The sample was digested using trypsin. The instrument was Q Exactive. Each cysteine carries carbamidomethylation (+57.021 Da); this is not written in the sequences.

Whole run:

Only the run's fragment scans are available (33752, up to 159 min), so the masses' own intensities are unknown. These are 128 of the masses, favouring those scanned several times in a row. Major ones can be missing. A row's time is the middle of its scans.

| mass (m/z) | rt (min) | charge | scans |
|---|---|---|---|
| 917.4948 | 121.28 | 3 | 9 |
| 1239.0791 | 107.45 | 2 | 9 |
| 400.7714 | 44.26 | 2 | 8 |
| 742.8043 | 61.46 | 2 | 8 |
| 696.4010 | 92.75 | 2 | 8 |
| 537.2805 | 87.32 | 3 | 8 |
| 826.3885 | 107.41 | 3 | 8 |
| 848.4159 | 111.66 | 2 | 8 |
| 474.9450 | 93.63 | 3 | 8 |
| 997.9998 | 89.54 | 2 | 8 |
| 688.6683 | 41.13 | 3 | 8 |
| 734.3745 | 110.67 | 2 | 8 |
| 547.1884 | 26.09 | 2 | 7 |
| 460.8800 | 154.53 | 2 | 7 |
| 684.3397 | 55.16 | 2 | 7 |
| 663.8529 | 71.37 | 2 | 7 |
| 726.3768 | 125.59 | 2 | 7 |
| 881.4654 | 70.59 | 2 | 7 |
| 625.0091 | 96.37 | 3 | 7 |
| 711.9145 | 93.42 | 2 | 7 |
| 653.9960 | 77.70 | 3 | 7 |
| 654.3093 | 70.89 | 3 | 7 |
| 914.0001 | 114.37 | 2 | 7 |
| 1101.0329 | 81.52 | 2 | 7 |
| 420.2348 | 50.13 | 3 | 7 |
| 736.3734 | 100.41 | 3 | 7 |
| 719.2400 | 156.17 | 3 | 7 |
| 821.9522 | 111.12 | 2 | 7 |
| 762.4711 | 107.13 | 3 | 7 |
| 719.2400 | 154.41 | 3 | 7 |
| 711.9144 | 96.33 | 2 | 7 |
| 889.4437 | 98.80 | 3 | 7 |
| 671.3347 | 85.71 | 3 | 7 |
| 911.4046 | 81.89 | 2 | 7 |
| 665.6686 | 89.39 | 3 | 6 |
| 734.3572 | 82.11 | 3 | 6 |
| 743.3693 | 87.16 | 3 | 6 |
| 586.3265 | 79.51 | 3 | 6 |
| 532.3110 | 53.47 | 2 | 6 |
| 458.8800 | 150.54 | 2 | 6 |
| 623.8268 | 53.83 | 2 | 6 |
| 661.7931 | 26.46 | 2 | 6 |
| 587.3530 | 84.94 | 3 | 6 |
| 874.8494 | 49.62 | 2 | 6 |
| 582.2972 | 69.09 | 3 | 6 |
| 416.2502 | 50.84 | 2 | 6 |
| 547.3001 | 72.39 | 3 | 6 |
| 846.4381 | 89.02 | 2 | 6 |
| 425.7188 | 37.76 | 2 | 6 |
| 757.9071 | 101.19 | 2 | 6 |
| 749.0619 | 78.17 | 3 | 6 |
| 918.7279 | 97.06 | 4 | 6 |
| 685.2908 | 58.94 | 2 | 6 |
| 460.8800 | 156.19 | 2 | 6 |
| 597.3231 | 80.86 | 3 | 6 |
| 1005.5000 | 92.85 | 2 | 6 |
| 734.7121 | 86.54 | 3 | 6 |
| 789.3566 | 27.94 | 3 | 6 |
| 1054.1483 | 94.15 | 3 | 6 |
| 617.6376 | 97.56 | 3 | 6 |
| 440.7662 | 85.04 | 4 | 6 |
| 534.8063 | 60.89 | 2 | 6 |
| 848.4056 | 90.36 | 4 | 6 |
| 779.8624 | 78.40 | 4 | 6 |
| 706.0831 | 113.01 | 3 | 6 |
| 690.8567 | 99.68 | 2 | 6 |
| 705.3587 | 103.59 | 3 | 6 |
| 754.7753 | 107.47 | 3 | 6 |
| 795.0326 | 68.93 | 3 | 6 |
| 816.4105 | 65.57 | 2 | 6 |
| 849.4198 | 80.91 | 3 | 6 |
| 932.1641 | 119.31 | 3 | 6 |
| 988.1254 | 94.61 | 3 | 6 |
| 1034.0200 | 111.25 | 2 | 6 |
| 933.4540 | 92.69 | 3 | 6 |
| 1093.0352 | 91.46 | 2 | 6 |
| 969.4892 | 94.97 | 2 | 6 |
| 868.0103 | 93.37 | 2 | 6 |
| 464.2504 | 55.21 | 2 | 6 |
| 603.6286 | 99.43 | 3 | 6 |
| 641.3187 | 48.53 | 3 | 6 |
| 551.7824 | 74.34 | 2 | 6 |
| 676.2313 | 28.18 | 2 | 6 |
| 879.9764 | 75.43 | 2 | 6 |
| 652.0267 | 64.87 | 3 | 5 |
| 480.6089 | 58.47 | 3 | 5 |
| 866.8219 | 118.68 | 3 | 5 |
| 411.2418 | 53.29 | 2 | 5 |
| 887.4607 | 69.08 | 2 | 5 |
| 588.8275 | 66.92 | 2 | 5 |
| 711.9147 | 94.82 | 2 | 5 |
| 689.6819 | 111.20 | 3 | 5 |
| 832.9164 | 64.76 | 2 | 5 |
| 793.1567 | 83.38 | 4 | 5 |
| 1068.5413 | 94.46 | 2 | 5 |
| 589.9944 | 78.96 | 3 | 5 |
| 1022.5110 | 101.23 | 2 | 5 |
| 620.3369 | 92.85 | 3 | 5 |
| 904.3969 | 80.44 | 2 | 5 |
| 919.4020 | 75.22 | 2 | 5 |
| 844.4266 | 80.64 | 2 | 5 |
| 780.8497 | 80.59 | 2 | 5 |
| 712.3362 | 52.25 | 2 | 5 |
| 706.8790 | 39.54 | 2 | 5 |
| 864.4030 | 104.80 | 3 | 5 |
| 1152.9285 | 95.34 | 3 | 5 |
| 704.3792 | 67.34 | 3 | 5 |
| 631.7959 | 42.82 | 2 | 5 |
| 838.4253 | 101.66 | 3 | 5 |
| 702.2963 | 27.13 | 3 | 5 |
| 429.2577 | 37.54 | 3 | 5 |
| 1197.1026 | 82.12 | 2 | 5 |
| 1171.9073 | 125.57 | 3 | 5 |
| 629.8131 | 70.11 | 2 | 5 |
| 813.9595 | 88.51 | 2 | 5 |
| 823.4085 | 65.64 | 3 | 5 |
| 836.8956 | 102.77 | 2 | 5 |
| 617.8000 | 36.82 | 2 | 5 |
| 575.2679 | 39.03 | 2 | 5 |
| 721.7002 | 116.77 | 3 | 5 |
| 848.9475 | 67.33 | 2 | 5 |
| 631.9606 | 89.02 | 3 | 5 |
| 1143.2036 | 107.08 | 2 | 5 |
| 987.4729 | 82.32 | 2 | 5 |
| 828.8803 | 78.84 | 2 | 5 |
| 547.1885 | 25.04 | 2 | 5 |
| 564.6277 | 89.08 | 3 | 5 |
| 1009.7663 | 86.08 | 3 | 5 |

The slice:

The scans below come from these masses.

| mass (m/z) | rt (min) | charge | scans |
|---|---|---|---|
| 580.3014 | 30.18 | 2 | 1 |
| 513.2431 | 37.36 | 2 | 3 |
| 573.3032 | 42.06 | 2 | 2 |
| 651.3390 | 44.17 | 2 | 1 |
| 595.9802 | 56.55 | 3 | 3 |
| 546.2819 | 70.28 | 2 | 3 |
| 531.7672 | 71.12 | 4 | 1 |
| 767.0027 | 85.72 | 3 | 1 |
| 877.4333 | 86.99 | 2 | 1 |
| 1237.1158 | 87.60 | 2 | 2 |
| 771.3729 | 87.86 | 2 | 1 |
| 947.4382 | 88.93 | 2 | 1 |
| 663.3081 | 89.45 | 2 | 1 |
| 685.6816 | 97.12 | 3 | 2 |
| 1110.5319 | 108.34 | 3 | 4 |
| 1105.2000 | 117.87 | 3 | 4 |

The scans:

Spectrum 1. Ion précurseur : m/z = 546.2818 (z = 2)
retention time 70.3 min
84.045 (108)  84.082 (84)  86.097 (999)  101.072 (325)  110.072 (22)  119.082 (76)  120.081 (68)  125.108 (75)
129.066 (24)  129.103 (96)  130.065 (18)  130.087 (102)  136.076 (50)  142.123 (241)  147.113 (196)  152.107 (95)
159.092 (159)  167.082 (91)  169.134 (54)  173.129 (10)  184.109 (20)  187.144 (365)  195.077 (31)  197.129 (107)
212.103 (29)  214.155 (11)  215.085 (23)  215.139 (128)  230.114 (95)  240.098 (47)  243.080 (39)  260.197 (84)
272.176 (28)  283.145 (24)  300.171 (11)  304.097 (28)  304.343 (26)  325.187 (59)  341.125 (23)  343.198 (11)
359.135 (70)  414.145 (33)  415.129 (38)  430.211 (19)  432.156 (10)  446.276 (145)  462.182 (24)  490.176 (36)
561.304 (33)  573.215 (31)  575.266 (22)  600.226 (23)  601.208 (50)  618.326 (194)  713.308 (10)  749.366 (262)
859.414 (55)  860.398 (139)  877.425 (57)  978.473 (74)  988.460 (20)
Interpretation: LTQMGDWLK
Estimated probability: 99%
Peaks accounted for: 84.045 Imm-Q-NH3; 84.082 Imm-K-NH3; 86.097 Imm-L/I; 101.072 Imm-Q; 129.103 y1-H2O; 130.087 y1-NH3; 147.113 y1; 159.092 Imm-W; 187.144 a2; 197.129 b2-H2O; 212.103 int TQ-H2O; 215.139 b2; 230.114 int TQ; 260.197 y2; 272.176 int WL-CO; 300.171 int WL; 304.097 int MGD; 325.187 b3-H2O; 343.198 b3; 359.135 int GDW; 430.211 y7-H2O++; 432.156 int QMGD; 446.276 y3; 490.176 int MGDW; 561.304 y4; 618.326 y5; 749.366 y6; 859.414 y7-H2O; 860.398 y7-NH3; 877.425 y7; 978.473 y8

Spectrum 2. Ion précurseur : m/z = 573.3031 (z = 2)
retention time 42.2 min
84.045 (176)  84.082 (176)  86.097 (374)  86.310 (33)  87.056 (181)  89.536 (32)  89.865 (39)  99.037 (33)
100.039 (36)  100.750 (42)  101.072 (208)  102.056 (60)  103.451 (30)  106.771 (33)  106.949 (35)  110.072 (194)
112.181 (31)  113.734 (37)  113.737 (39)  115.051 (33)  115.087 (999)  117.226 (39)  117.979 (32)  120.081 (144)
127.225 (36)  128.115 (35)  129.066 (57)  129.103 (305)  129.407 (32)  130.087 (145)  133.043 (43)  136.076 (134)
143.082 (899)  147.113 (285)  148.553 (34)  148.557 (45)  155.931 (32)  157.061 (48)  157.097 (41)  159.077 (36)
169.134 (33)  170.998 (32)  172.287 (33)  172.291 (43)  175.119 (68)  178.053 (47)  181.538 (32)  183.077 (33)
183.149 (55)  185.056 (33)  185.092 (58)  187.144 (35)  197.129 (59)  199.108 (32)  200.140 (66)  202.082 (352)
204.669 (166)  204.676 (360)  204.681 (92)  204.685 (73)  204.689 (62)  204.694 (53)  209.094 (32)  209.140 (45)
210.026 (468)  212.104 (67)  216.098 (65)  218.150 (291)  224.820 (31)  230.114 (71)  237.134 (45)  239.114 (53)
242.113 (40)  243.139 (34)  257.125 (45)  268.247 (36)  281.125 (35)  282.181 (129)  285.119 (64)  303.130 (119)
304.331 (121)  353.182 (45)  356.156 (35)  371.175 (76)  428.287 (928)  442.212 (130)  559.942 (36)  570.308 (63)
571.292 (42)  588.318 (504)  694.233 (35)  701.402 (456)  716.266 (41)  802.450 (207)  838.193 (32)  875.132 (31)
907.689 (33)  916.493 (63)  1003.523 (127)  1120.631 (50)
Interpretation: AASNTICPLAK
Estimated probability: 99%
Peaks accounted for: 84.082 Imm-K-NH3; 86.097 Imm-L/I; 87.056 Imm-N; 115.087 a2; 129.103 y1-H2O; 130.087 y1-NH3; 133.043 Imm-C(cam); 143.082 b2; 147.113 y1; 159.077 int AS; 200.140 y2-H2O; 202.082 int SN; 212.104 b3-H2O; 216.098 int NT; 218.150 y2; 230.114 b3; 282.181 int PLA; 285.119 int SNT-H2O; 303.130 int SNT; 371.175 int ICP; 428.287 y4; 442.212 int CPLA; 571.292 y5-NH3; 588.318 y5; 701.402 y6; 802.450 y7; 916.493 y8; 1003.523 y9

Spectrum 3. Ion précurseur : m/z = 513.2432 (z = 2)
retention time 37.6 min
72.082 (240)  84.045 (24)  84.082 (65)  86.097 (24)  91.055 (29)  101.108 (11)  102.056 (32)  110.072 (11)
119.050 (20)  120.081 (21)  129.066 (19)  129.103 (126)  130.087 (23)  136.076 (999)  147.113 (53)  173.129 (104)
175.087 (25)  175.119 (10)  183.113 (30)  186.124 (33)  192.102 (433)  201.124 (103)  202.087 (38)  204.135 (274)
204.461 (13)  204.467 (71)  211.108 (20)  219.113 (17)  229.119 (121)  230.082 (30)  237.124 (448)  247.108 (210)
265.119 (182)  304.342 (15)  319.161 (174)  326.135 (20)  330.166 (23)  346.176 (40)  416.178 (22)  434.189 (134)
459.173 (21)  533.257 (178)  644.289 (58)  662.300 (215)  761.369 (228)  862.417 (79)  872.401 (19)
Interpretation: YTVEVDDGK
Estimated probability: 99%
Peaks accounted for: 72.082 Imm-V; 84.045 Imm-E-H2O; 84.082 Imm-K-NH3; 101.108 Imm-K; 102.056 Imm-E; 129.103 y1-H2O; 130.087 y1-NH3; 136.076 Imm-Y; 147.113 y1; 173.129 int TV-CO; 183.113 int TV-H2O; 186.124 y2-H2O; 201.124 int TV; 204.135 y2; 211.108 int VE-H2O; 229.119 int VE; 237.124 a2; 247.108 b2-H2O; 265.119 b2; 319.161 y3; 330.166 int TVE; 346.176 b3-H2O; 416.178 y4-H2O; 434.189 y4; 459.173 int EVDD; 533.257 y5; 644.289 y6-H2O; 662.300 y6; 761.369 y7; 862.417 y8

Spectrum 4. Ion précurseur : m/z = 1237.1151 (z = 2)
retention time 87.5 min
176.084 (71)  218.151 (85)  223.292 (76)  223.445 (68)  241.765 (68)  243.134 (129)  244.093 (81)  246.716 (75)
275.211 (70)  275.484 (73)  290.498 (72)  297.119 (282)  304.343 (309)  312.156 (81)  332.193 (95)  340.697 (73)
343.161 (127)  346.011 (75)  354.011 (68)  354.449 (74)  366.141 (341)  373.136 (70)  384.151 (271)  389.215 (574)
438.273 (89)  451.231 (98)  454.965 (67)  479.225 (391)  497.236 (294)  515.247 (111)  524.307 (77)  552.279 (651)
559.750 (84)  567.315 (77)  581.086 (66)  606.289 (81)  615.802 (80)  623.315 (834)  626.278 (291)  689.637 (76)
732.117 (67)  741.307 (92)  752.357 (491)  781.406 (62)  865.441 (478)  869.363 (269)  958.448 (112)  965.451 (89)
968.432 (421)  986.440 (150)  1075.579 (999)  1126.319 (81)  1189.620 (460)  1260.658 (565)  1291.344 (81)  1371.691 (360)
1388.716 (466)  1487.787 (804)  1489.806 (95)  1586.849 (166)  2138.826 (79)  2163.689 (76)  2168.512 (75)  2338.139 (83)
Interpretation: EGAGSLEDQVVQANPILEAYGNAK
Estimated probability: 99%
Peaks accounted for: 218.151 y2; 243.134 int LE; 244.093 int DQ; 297.119 b4-H2O; 332.193 y3; 343.161 int DQV; 373.136 int EDQ; 384.151 b5-H2O; 389.215 y4; 438.273 int NPIL; 497.236 b6-H2O; 515.247 b6; 524.307 int PILEA; 552.279 y5; 606.289 y6-NH3; 623.315 y6; 626.278 b7-H2O; 741.307 b8-H2O; 752.357 y7; 865.441 y8; 869.363 b9-H2O; 958.448 a10; 968.432 b10-H2O; 986.440 b10; 1075.579 y10; 1189.620 y11; 1260.658 y12; 1371.691 y13-NH3; 1388.716 y13; 1487.787 y14; 1586.849 y15

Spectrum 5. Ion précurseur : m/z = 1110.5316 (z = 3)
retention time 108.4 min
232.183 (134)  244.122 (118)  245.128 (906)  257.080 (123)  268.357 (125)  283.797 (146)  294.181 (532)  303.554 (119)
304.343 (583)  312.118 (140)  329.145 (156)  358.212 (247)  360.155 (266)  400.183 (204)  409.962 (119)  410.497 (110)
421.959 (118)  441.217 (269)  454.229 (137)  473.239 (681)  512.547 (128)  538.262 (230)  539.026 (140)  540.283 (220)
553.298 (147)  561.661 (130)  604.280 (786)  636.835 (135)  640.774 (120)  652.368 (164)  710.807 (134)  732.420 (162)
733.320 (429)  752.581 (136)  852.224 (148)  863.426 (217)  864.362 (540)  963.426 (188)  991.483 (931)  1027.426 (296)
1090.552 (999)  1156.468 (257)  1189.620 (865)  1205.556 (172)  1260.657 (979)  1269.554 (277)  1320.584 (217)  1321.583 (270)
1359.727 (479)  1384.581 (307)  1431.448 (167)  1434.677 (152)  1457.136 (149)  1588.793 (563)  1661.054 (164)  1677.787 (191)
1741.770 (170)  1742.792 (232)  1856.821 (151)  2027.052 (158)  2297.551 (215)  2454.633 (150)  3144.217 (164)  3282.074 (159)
Interpretation: ASLEHPEVQVVAVNDPFIDLEYMEYM[+15.9949]FK
Estimated probability: 99%
Peaks accounted for: 245.128 int PF; 294.181 y2; 329.145 int VND; 358.212 int PFI; 360.155 int DPF; 400.183 int AVND; 441.217 y3; 454.229 int PEVQ; 473.239 int DPFI; 538.262 b5; 540.283 y4-CH4SO; 553.298 int PEVQV; 604.280 y4; 652.368 int PEVQVV; 733.320 y5; 863.426 b8; 864.362 y6; 963.426 y7-CH4SO; 991.483 b9; 1027.426 y7; 1090.552 b10; 1156.468 y8; 1189.620 b11; 1205.556 y9-CH4SO; 1260.657 b12; 1269.554 y9; 1320.584 y10-CH4SO; 1321.583 y10-CH4SO iso1; 1359.727 b13; 1384.581 y10; 1588.793 b15; 1677.787 y13-CH4SO; 1741.770 y13; 1856.821 y14

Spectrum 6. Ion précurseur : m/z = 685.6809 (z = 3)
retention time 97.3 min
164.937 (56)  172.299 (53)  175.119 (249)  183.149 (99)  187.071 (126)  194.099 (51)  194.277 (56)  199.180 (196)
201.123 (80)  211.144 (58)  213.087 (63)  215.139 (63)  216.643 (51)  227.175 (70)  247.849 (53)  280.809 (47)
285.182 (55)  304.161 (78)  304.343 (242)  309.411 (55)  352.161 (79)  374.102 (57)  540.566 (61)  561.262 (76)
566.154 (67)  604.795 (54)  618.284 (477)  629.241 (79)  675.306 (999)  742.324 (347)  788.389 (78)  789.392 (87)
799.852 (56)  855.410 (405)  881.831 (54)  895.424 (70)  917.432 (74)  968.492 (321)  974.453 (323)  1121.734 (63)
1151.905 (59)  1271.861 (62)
Interpretation: DPETEGIILIGEIGGGAEER
Estimated probability: 99%
Peaks accounted for: 175.119 y1; 187.071 int EG; 199.180 int II-CO; 213.087 b2; 227.175 int II; 304.161 y2; 561.262 y5; 618.284 y6; 629.241 b6; 675.306 y7; 742.324 b7; 788.389 y8; 855.410 b8; 917.432 y9; 968.492 b9; 974.453 y10

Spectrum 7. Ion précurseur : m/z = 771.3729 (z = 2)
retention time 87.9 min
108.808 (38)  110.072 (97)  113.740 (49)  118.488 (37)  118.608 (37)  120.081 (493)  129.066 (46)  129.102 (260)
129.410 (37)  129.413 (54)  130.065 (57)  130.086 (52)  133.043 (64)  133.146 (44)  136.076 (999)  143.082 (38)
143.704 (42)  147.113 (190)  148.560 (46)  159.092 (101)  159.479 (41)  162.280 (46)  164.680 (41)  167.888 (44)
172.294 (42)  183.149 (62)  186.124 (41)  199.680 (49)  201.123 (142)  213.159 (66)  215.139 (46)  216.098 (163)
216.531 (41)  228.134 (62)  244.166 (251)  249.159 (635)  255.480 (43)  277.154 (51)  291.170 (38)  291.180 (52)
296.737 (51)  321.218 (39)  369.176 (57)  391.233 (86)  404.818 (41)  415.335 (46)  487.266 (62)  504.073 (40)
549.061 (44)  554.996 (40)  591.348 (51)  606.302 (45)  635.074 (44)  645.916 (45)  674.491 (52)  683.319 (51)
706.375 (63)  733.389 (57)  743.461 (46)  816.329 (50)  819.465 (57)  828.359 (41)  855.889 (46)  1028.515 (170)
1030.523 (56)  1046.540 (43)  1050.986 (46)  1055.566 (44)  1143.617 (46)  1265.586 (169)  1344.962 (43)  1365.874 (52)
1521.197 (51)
Interpretation: YLSDDELDSLFPK
Estimated probability: 99%
Peaks accounted for: 120.081 Imm-F; 129.102 y1-H2O; 130.086 y1-NH3; 136.076 Imm-Y; 147.113 y1; 201.123 int LS; 244.166 y2; 249.159 a2; 277.154 b2; 391.233 y3; 591.348 y5; 706.375 y6; 819.465 y7; 1265.586 y11

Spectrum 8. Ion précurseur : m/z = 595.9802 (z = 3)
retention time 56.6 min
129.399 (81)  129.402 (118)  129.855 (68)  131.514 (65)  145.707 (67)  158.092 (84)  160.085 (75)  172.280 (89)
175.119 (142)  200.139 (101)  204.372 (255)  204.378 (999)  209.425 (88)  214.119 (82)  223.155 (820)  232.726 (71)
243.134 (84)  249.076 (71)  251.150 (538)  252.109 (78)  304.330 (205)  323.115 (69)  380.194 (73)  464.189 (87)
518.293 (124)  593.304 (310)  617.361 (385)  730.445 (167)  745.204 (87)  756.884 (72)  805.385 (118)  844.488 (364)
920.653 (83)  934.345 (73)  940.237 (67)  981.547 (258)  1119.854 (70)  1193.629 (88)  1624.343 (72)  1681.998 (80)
Interpretation: HLEVNPDHNIVETLR
Estimated probability: 99%
Peaks accounted for: 158.092 y1-NH3; 175.119 y1; 214.119 int VN; 223.155 a2; 243.134 int LE; 251.150 b2; 252.109 int HN; 380.194 b3; 464.189 int NPDH; 518.293 y4; 593.304 b5; 617.361 y5; 730.445 y6; 805.385 b7; 844.488 y7; 981.547 y8; 1193.629 y10

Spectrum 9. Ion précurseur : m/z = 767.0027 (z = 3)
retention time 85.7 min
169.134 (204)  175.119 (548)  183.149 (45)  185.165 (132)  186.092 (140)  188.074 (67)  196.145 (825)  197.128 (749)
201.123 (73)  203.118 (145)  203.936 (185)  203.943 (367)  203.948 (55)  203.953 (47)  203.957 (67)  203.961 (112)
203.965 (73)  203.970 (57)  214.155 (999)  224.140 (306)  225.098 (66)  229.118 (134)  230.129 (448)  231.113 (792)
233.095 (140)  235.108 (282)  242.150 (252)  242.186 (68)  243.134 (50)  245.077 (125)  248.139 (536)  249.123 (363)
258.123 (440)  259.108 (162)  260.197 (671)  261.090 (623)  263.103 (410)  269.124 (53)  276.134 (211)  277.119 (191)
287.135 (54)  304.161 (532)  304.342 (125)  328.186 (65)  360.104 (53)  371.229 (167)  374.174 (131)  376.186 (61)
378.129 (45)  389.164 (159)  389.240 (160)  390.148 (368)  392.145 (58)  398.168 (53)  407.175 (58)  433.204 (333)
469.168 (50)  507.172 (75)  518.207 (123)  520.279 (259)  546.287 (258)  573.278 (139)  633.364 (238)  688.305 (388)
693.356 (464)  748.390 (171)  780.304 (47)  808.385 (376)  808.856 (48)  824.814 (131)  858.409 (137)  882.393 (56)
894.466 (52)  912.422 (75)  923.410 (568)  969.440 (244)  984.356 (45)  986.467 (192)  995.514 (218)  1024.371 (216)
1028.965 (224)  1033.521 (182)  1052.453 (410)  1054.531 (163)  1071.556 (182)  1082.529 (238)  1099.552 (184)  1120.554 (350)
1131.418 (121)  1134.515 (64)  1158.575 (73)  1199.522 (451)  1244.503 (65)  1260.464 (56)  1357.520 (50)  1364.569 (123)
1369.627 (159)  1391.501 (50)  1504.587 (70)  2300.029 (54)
Interpretation: QFMEFDEDHSGDIDIMELK
Estimated probability: 99%
Peaks accounted for: 242.186 y2-H2O; 248.139 a2; 258.123 b2-H2O; 259.108 b2-NH3; 260.197 y2; 276.134 b2; 360.104 int DED; 371.229 y3-H2O; 374.174 int IME; 389.164 b3-H2O; 389.240 y3; 390.148 b3-NH3; 392.145 int EFD; 407.175 b3; 469.168 int EDHS; 507.172 int FDED; 518.207 b4-H2O; 520.279 y4; 633.364 y5; 748.390 y6; 780.304 b6-H2O; 808.856 y14++; 824.814 b14-H2O++; 882.393 y15++; 1024.371 b8-H2O; 1033.521 y9; 1120.554 y10
Probably co-isolated: QLPFRGDDGIFEDDFIEER (3+, m/z 766.69): 175.119 y1; 242.150 b2; 304.161 y2; 433.204 y3; 546.287 y4; 693.356 y5; 808.385 y6; 923.410 y7; 986.467 b9; 1052.453 y8; 1099.552 b10; 1199.522 y9; 1369.627 y11

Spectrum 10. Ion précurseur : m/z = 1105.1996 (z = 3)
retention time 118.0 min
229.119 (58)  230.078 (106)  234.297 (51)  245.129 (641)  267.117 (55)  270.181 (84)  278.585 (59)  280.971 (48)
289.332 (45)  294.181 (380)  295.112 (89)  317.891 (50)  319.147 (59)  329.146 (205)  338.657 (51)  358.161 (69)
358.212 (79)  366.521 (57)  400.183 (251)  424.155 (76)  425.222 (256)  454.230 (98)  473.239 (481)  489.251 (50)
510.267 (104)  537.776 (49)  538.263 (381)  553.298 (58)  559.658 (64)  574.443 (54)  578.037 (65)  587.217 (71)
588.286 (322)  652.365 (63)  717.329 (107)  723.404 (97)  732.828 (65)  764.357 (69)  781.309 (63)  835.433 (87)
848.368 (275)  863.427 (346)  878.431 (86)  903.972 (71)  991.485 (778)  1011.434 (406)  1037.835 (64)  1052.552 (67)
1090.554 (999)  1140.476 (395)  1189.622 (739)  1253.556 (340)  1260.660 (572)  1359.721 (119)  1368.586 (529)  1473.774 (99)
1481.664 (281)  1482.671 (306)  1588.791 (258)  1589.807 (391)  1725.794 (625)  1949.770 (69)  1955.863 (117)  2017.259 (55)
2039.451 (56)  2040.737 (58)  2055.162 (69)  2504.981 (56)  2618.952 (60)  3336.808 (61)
Relative to scan 5, this peptide measures about 16.00 Da lighter. The peaks in common include that scan's b8, b9, b10, b11, b12, b13, b15 and y2. Shifted by that mass: that scan's y3 to 425.222, y4 to 588.286, y5 to 717.329, y6 to 848.368, y7 to 1011.434.
Interpretation: ASLEHPEVQVVAVNDPFIDLEYMEYMFK
Estimated probability: 99%
Peaks accounted for: 229.119 int EV; 230.078 int ND; 245.129 int PF; 267.117 int YM-CO; 270.181 int VVA; 294.181 y2; 295.112 int YM; 329.146 int VND; 358.161 int DLE; 358.212 int PFI; 400.183 int AVND; 424.155 int EYM; 425.222 y3; 454.230 int PEVQ; 473.239 int DPFI; 510.267 a5; 538.263 b5; 553.298 int PEVQV; 587.217 int YMEY; 588.286 y4; 652.365 int PEVQVV; 717.329 y5; 732.828 y11-NH3++; 764.357 b7; 835.433 a8; 848.368 y6; 863.427 b8; 991.485 b9; 1011.434 y7; 1090.554 b10; 1140.476 y8; 1189.622 b11; 1253.556 y9; 1260.660 b12; 1359.721 b13; 1368.586 y10; 1473.774 b14; 1481.664 y11; 1482.671 y11 iso1; 1588.791 b15; 1589.807 b15 iso1; 1725.794 y13

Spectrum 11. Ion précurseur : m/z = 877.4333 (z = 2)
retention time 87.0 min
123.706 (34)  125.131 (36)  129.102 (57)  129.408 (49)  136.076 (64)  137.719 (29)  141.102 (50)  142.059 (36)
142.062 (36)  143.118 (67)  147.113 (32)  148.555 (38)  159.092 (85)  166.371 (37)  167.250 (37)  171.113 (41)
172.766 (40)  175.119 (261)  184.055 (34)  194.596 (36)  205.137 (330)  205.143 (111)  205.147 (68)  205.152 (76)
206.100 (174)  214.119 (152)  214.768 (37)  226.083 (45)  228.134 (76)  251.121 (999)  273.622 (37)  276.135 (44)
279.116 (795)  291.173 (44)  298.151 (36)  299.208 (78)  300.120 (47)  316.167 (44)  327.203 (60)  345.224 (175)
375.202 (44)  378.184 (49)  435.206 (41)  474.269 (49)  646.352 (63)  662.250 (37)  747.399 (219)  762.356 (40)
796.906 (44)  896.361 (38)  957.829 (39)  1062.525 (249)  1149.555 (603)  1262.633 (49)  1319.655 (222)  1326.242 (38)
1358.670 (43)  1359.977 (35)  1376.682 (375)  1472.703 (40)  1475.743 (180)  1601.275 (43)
Interpretation: MFVGGLSWETTAEGLR
Estimated probability: 99%
Peaks accounted for: 143.118 int GL-CO; 159.092 Imm-W; 171.113 int GL; 175.119 y1; 214.119 int VGG; 228.134 int GGL; 251.121 a2; 279.116 b2; 327.203 int VGGL; 345.224 y3; 378.184 b3; 435.206 b4; 474.269 y4; 646.352 y6; 747.399 y7; 1062.525 y9; 1149.555 y10; 1262.633 y11; 1319.655 y12; 1358.670 y13-H2O; 1376.682 y13; 1475.743 y14

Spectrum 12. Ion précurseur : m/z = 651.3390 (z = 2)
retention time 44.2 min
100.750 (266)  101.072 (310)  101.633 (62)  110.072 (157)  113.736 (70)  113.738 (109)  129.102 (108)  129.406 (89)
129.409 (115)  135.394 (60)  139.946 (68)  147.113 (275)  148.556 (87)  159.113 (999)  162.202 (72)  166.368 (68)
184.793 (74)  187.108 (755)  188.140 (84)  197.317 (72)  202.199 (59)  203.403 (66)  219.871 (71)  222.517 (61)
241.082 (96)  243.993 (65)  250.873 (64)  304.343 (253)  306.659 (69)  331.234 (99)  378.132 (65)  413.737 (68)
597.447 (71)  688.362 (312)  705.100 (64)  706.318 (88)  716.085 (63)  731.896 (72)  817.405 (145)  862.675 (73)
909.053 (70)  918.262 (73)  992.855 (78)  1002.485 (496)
Interpretation: SVLGQEGGQDAIK
Estimated probability: 99%
Peaks accounted for: 101.072 Imm-Q; 129.102 y1-H2O; 147.113 y1; 159.113 a2; 187.108 b2; 331.234 y3; 688.362 y7; 817.405 y8; 1002.485 y10

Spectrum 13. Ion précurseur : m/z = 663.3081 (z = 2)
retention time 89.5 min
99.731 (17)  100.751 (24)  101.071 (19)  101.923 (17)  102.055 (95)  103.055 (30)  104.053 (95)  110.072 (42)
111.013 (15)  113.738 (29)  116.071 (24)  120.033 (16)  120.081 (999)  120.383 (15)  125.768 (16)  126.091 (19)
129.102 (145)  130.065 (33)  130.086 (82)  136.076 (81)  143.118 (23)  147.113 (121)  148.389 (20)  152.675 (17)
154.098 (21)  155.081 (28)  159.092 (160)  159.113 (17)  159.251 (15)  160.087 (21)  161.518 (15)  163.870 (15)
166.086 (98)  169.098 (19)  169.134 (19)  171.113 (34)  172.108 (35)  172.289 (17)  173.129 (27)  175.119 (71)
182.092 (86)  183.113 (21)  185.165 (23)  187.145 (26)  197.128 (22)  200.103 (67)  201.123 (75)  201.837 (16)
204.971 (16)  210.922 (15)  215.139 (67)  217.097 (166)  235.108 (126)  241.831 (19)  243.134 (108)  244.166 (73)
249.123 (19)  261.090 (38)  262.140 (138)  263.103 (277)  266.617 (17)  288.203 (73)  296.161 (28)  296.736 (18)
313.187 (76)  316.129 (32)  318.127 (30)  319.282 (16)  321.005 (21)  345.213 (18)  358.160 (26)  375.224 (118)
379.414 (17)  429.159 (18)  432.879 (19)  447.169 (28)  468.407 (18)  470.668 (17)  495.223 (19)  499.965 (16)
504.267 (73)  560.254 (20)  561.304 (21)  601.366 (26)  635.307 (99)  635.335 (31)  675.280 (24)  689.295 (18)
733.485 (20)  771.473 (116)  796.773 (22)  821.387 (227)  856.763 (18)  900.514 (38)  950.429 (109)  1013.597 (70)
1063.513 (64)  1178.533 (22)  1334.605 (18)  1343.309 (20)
Interpretation: FDIEWMELDK
Estimated probability: 99%
Peaks accounted for: 102.055 Imm-E; 104.053 Imm-M; 120.081 Imm-F; 129.102 y1-H2O; 130.086 y1-NH3; 147.113 y1; 159.092 Imm-W; 215.139 int IE-CO; 235.108 a2; 243.134 int IE; 261.090 int ME; 262.140 y2; 263.103 b2; 316.129 int EW; 318.127 int WM; 358.160 int DIE; 375.224 y3; 429.159 int EWM-H2O; 447.169 int EWM; 504.267 y4; 560.254 int IEWM; 635.307 y5; 821.387 y6; 950.429 y7; 1063.513 y8; 1178.533 y9
Probably co-isolated: QAILEGLAIELR (2+, m/z 663.39): 175.119 y1; 200.103 b2; 288.203 y2; 313.187 b3; 601.366 y5; 771.473 y7; 900.514 y8; 1013.597 y9

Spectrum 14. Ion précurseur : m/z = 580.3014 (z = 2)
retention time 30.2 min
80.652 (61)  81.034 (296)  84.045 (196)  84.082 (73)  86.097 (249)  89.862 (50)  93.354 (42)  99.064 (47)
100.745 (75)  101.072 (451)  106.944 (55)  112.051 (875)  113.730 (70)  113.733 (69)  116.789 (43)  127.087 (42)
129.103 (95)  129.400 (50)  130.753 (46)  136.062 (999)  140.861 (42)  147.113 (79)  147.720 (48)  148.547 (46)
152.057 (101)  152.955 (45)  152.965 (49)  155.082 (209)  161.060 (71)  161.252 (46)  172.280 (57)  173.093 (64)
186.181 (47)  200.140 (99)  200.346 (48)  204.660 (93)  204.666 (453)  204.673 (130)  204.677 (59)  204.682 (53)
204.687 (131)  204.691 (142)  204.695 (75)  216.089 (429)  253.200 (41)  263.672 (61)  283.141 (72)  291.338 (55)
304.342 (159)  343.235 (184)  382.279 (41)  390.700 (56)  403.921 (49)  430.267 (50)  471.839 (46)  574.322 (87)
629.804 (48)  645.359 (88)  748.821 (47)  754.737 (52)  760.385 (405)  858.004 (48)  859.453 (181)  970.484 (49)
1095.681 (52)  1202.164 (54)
Interpretation: ATQVDAGSSPVK
Estimated probability: 99%
Peaks accounted for: 84.045 Imm-Q-NH3; 84.082 Imm-K-NH3; 101.072 Imm-Q; 129.103 y1-H2O; 147.113 y1; 155.082 b2-H2O; 173.093 b2; 283.141 b3-H2O; 343.235 y3; 430.267 y4; 574.322 y6; 645.359 y7; 760.385 y8; 859.453 y9; 970.484 y10-NH3

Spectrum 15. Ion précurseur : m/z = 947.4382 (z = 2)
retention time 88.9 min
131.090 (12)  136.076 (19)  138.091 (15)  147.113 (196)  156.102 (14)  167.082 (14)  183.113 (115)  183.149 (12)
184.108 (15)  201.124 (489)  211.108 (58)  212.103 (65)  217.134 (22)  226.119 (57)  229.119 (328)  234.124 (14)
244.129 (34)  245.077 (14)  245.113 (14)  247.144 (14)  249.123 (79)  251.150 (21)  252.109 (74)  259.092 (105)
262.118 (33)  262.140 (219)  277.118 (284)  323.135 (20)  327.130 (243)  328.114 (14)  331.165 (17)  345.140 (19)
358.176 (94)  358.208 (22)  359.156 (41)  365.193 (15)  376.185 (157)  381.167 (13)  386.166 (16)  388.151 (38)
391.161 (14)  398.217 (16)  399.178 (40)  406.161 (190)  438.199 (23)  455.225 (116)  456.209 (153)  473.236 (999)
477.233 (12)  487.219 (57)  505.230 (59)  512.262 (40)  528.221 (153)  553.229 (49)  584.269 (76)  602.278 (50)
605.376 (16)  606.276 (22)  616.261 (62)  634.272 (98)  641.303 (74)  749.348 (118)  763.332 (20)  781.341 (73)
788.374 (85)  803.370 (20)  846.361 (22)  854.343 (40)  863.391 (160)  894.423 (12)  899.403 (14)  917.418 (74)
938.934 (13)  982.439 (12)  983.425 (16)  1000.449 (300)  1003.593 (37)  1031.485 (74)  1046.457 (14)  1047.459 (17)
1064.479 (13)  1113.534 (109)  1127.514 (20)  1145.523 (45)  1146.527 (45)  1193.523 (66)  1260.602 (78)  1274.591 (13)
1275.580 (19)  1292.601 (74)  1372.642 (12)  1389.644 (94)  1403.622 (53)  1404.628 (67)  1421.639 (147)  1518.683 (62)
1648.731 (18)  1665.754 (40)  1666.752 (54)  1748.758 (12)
Interpretation: no confident match

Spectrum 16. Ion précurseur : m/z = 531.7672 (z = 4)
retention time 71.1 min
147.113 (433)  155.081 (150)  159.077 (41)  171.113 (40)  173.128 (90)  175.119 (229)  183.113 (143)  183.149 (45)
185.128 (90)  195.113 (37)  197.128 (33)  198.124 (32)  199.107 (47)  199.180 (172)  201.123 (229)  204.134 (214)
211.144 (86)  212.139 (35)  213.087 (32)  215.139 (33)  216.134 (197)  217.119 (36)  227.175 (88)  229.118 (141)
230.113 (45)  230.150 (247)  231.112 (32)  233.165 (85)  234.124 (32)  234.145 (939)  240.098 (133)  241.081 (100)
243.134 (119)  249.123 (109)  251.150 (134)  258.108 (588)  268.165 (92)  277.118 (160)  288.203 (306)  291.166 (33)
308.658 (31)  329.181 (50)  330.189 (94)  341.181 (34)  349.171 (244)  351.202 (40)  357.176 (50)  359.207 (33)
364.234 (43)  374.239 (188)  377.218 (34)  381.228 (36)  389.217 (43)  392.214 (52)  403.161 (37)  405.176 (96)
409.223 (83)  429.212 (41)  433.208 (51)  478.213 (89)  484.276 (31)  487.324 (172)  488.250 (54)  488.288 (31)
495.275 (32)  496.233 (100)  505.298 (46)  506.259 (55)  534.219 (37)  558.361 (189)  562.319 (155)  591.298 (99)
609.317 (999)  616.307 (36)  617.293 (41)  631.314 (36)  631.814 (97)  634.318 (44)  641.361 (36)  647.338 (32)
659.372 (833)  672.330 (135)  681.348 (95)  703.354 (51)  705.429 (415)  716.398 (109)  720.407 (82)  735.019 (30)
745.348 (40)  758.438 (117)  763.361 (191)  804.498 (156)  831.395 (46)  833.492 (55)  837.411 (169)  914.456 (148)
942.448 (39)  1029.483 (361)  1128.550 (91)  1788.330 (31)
Interpretation: TKFEQEVSGRLEELEDSK
Estimated probability: 99%
Peaks accounted for: 147.113 y1; 212.139 b2-H2O; 216.134 y2-H2O; 217.119 y2-NH3; 230.150 b2; 234.145 y2; 308.658 b5-H2O++; 349.171 y3; 359.207 b3-H2O; 377.218 b3; 405.176 int FEQ; 478.213 y4; 488.250 b4-H2O; 506.259 b4; 534.219 int FEQE; 591.298 y5; 616.307 b5-H2O; 617.293 b5-NH3; 631.814 y11++; 634.318 b5; 681.348 y12++; 745.348 b6-H2O; 763.361 b6
Probably co-isolated: GAEVFALGIGK (2+, m/z 531.30): 204.134 y2; 258.108 b3; 357.176 b4; 374.239 y4; 487.324 y5; 558.361 y6; 705.429 y7; 804.498 y8

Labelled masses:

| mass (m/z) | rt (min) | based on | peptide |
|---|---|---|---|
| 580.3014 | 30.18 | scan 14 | ATQVDAGSSPVK |
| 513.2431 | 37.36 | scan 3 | YTVEVDDGK |
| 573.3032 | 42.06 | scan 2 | AASNTICPLAK |
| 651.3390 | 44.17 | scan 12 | SVLGQEGGQDAIK |
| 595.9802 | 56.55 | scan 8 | HLEVNPDHNIVETLR |
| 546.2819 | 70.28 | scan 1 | LTQMGDWLK |
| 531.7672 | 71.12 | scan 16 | TKFEQEVSGRLEELEDSK |
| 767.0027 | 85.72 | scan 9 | QFMEFDEDHSGDIDIMELK |
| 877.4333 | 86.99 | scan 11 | MFVGGLSWETTAEGLR |
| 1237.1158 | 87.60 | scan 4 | EGAGSLEDQVVQANPILEAYGNAK |
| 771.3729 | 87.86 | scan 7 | YLSDDELDSLFPK |
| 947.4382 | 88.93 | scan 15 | unknown |
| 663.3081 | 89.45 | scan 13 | FDIEWMELDK |
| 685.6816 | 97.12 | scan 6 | DPETEGIILIGEIGGGAEER |
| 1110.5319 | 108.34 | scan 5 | ASLEHPEVQVVAVNDPFIDLEYMEYM[+15.9949]FK |
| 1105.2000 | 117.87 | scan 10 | ASLEHPEVQVVAVNDPFIDLEYMEYMFK |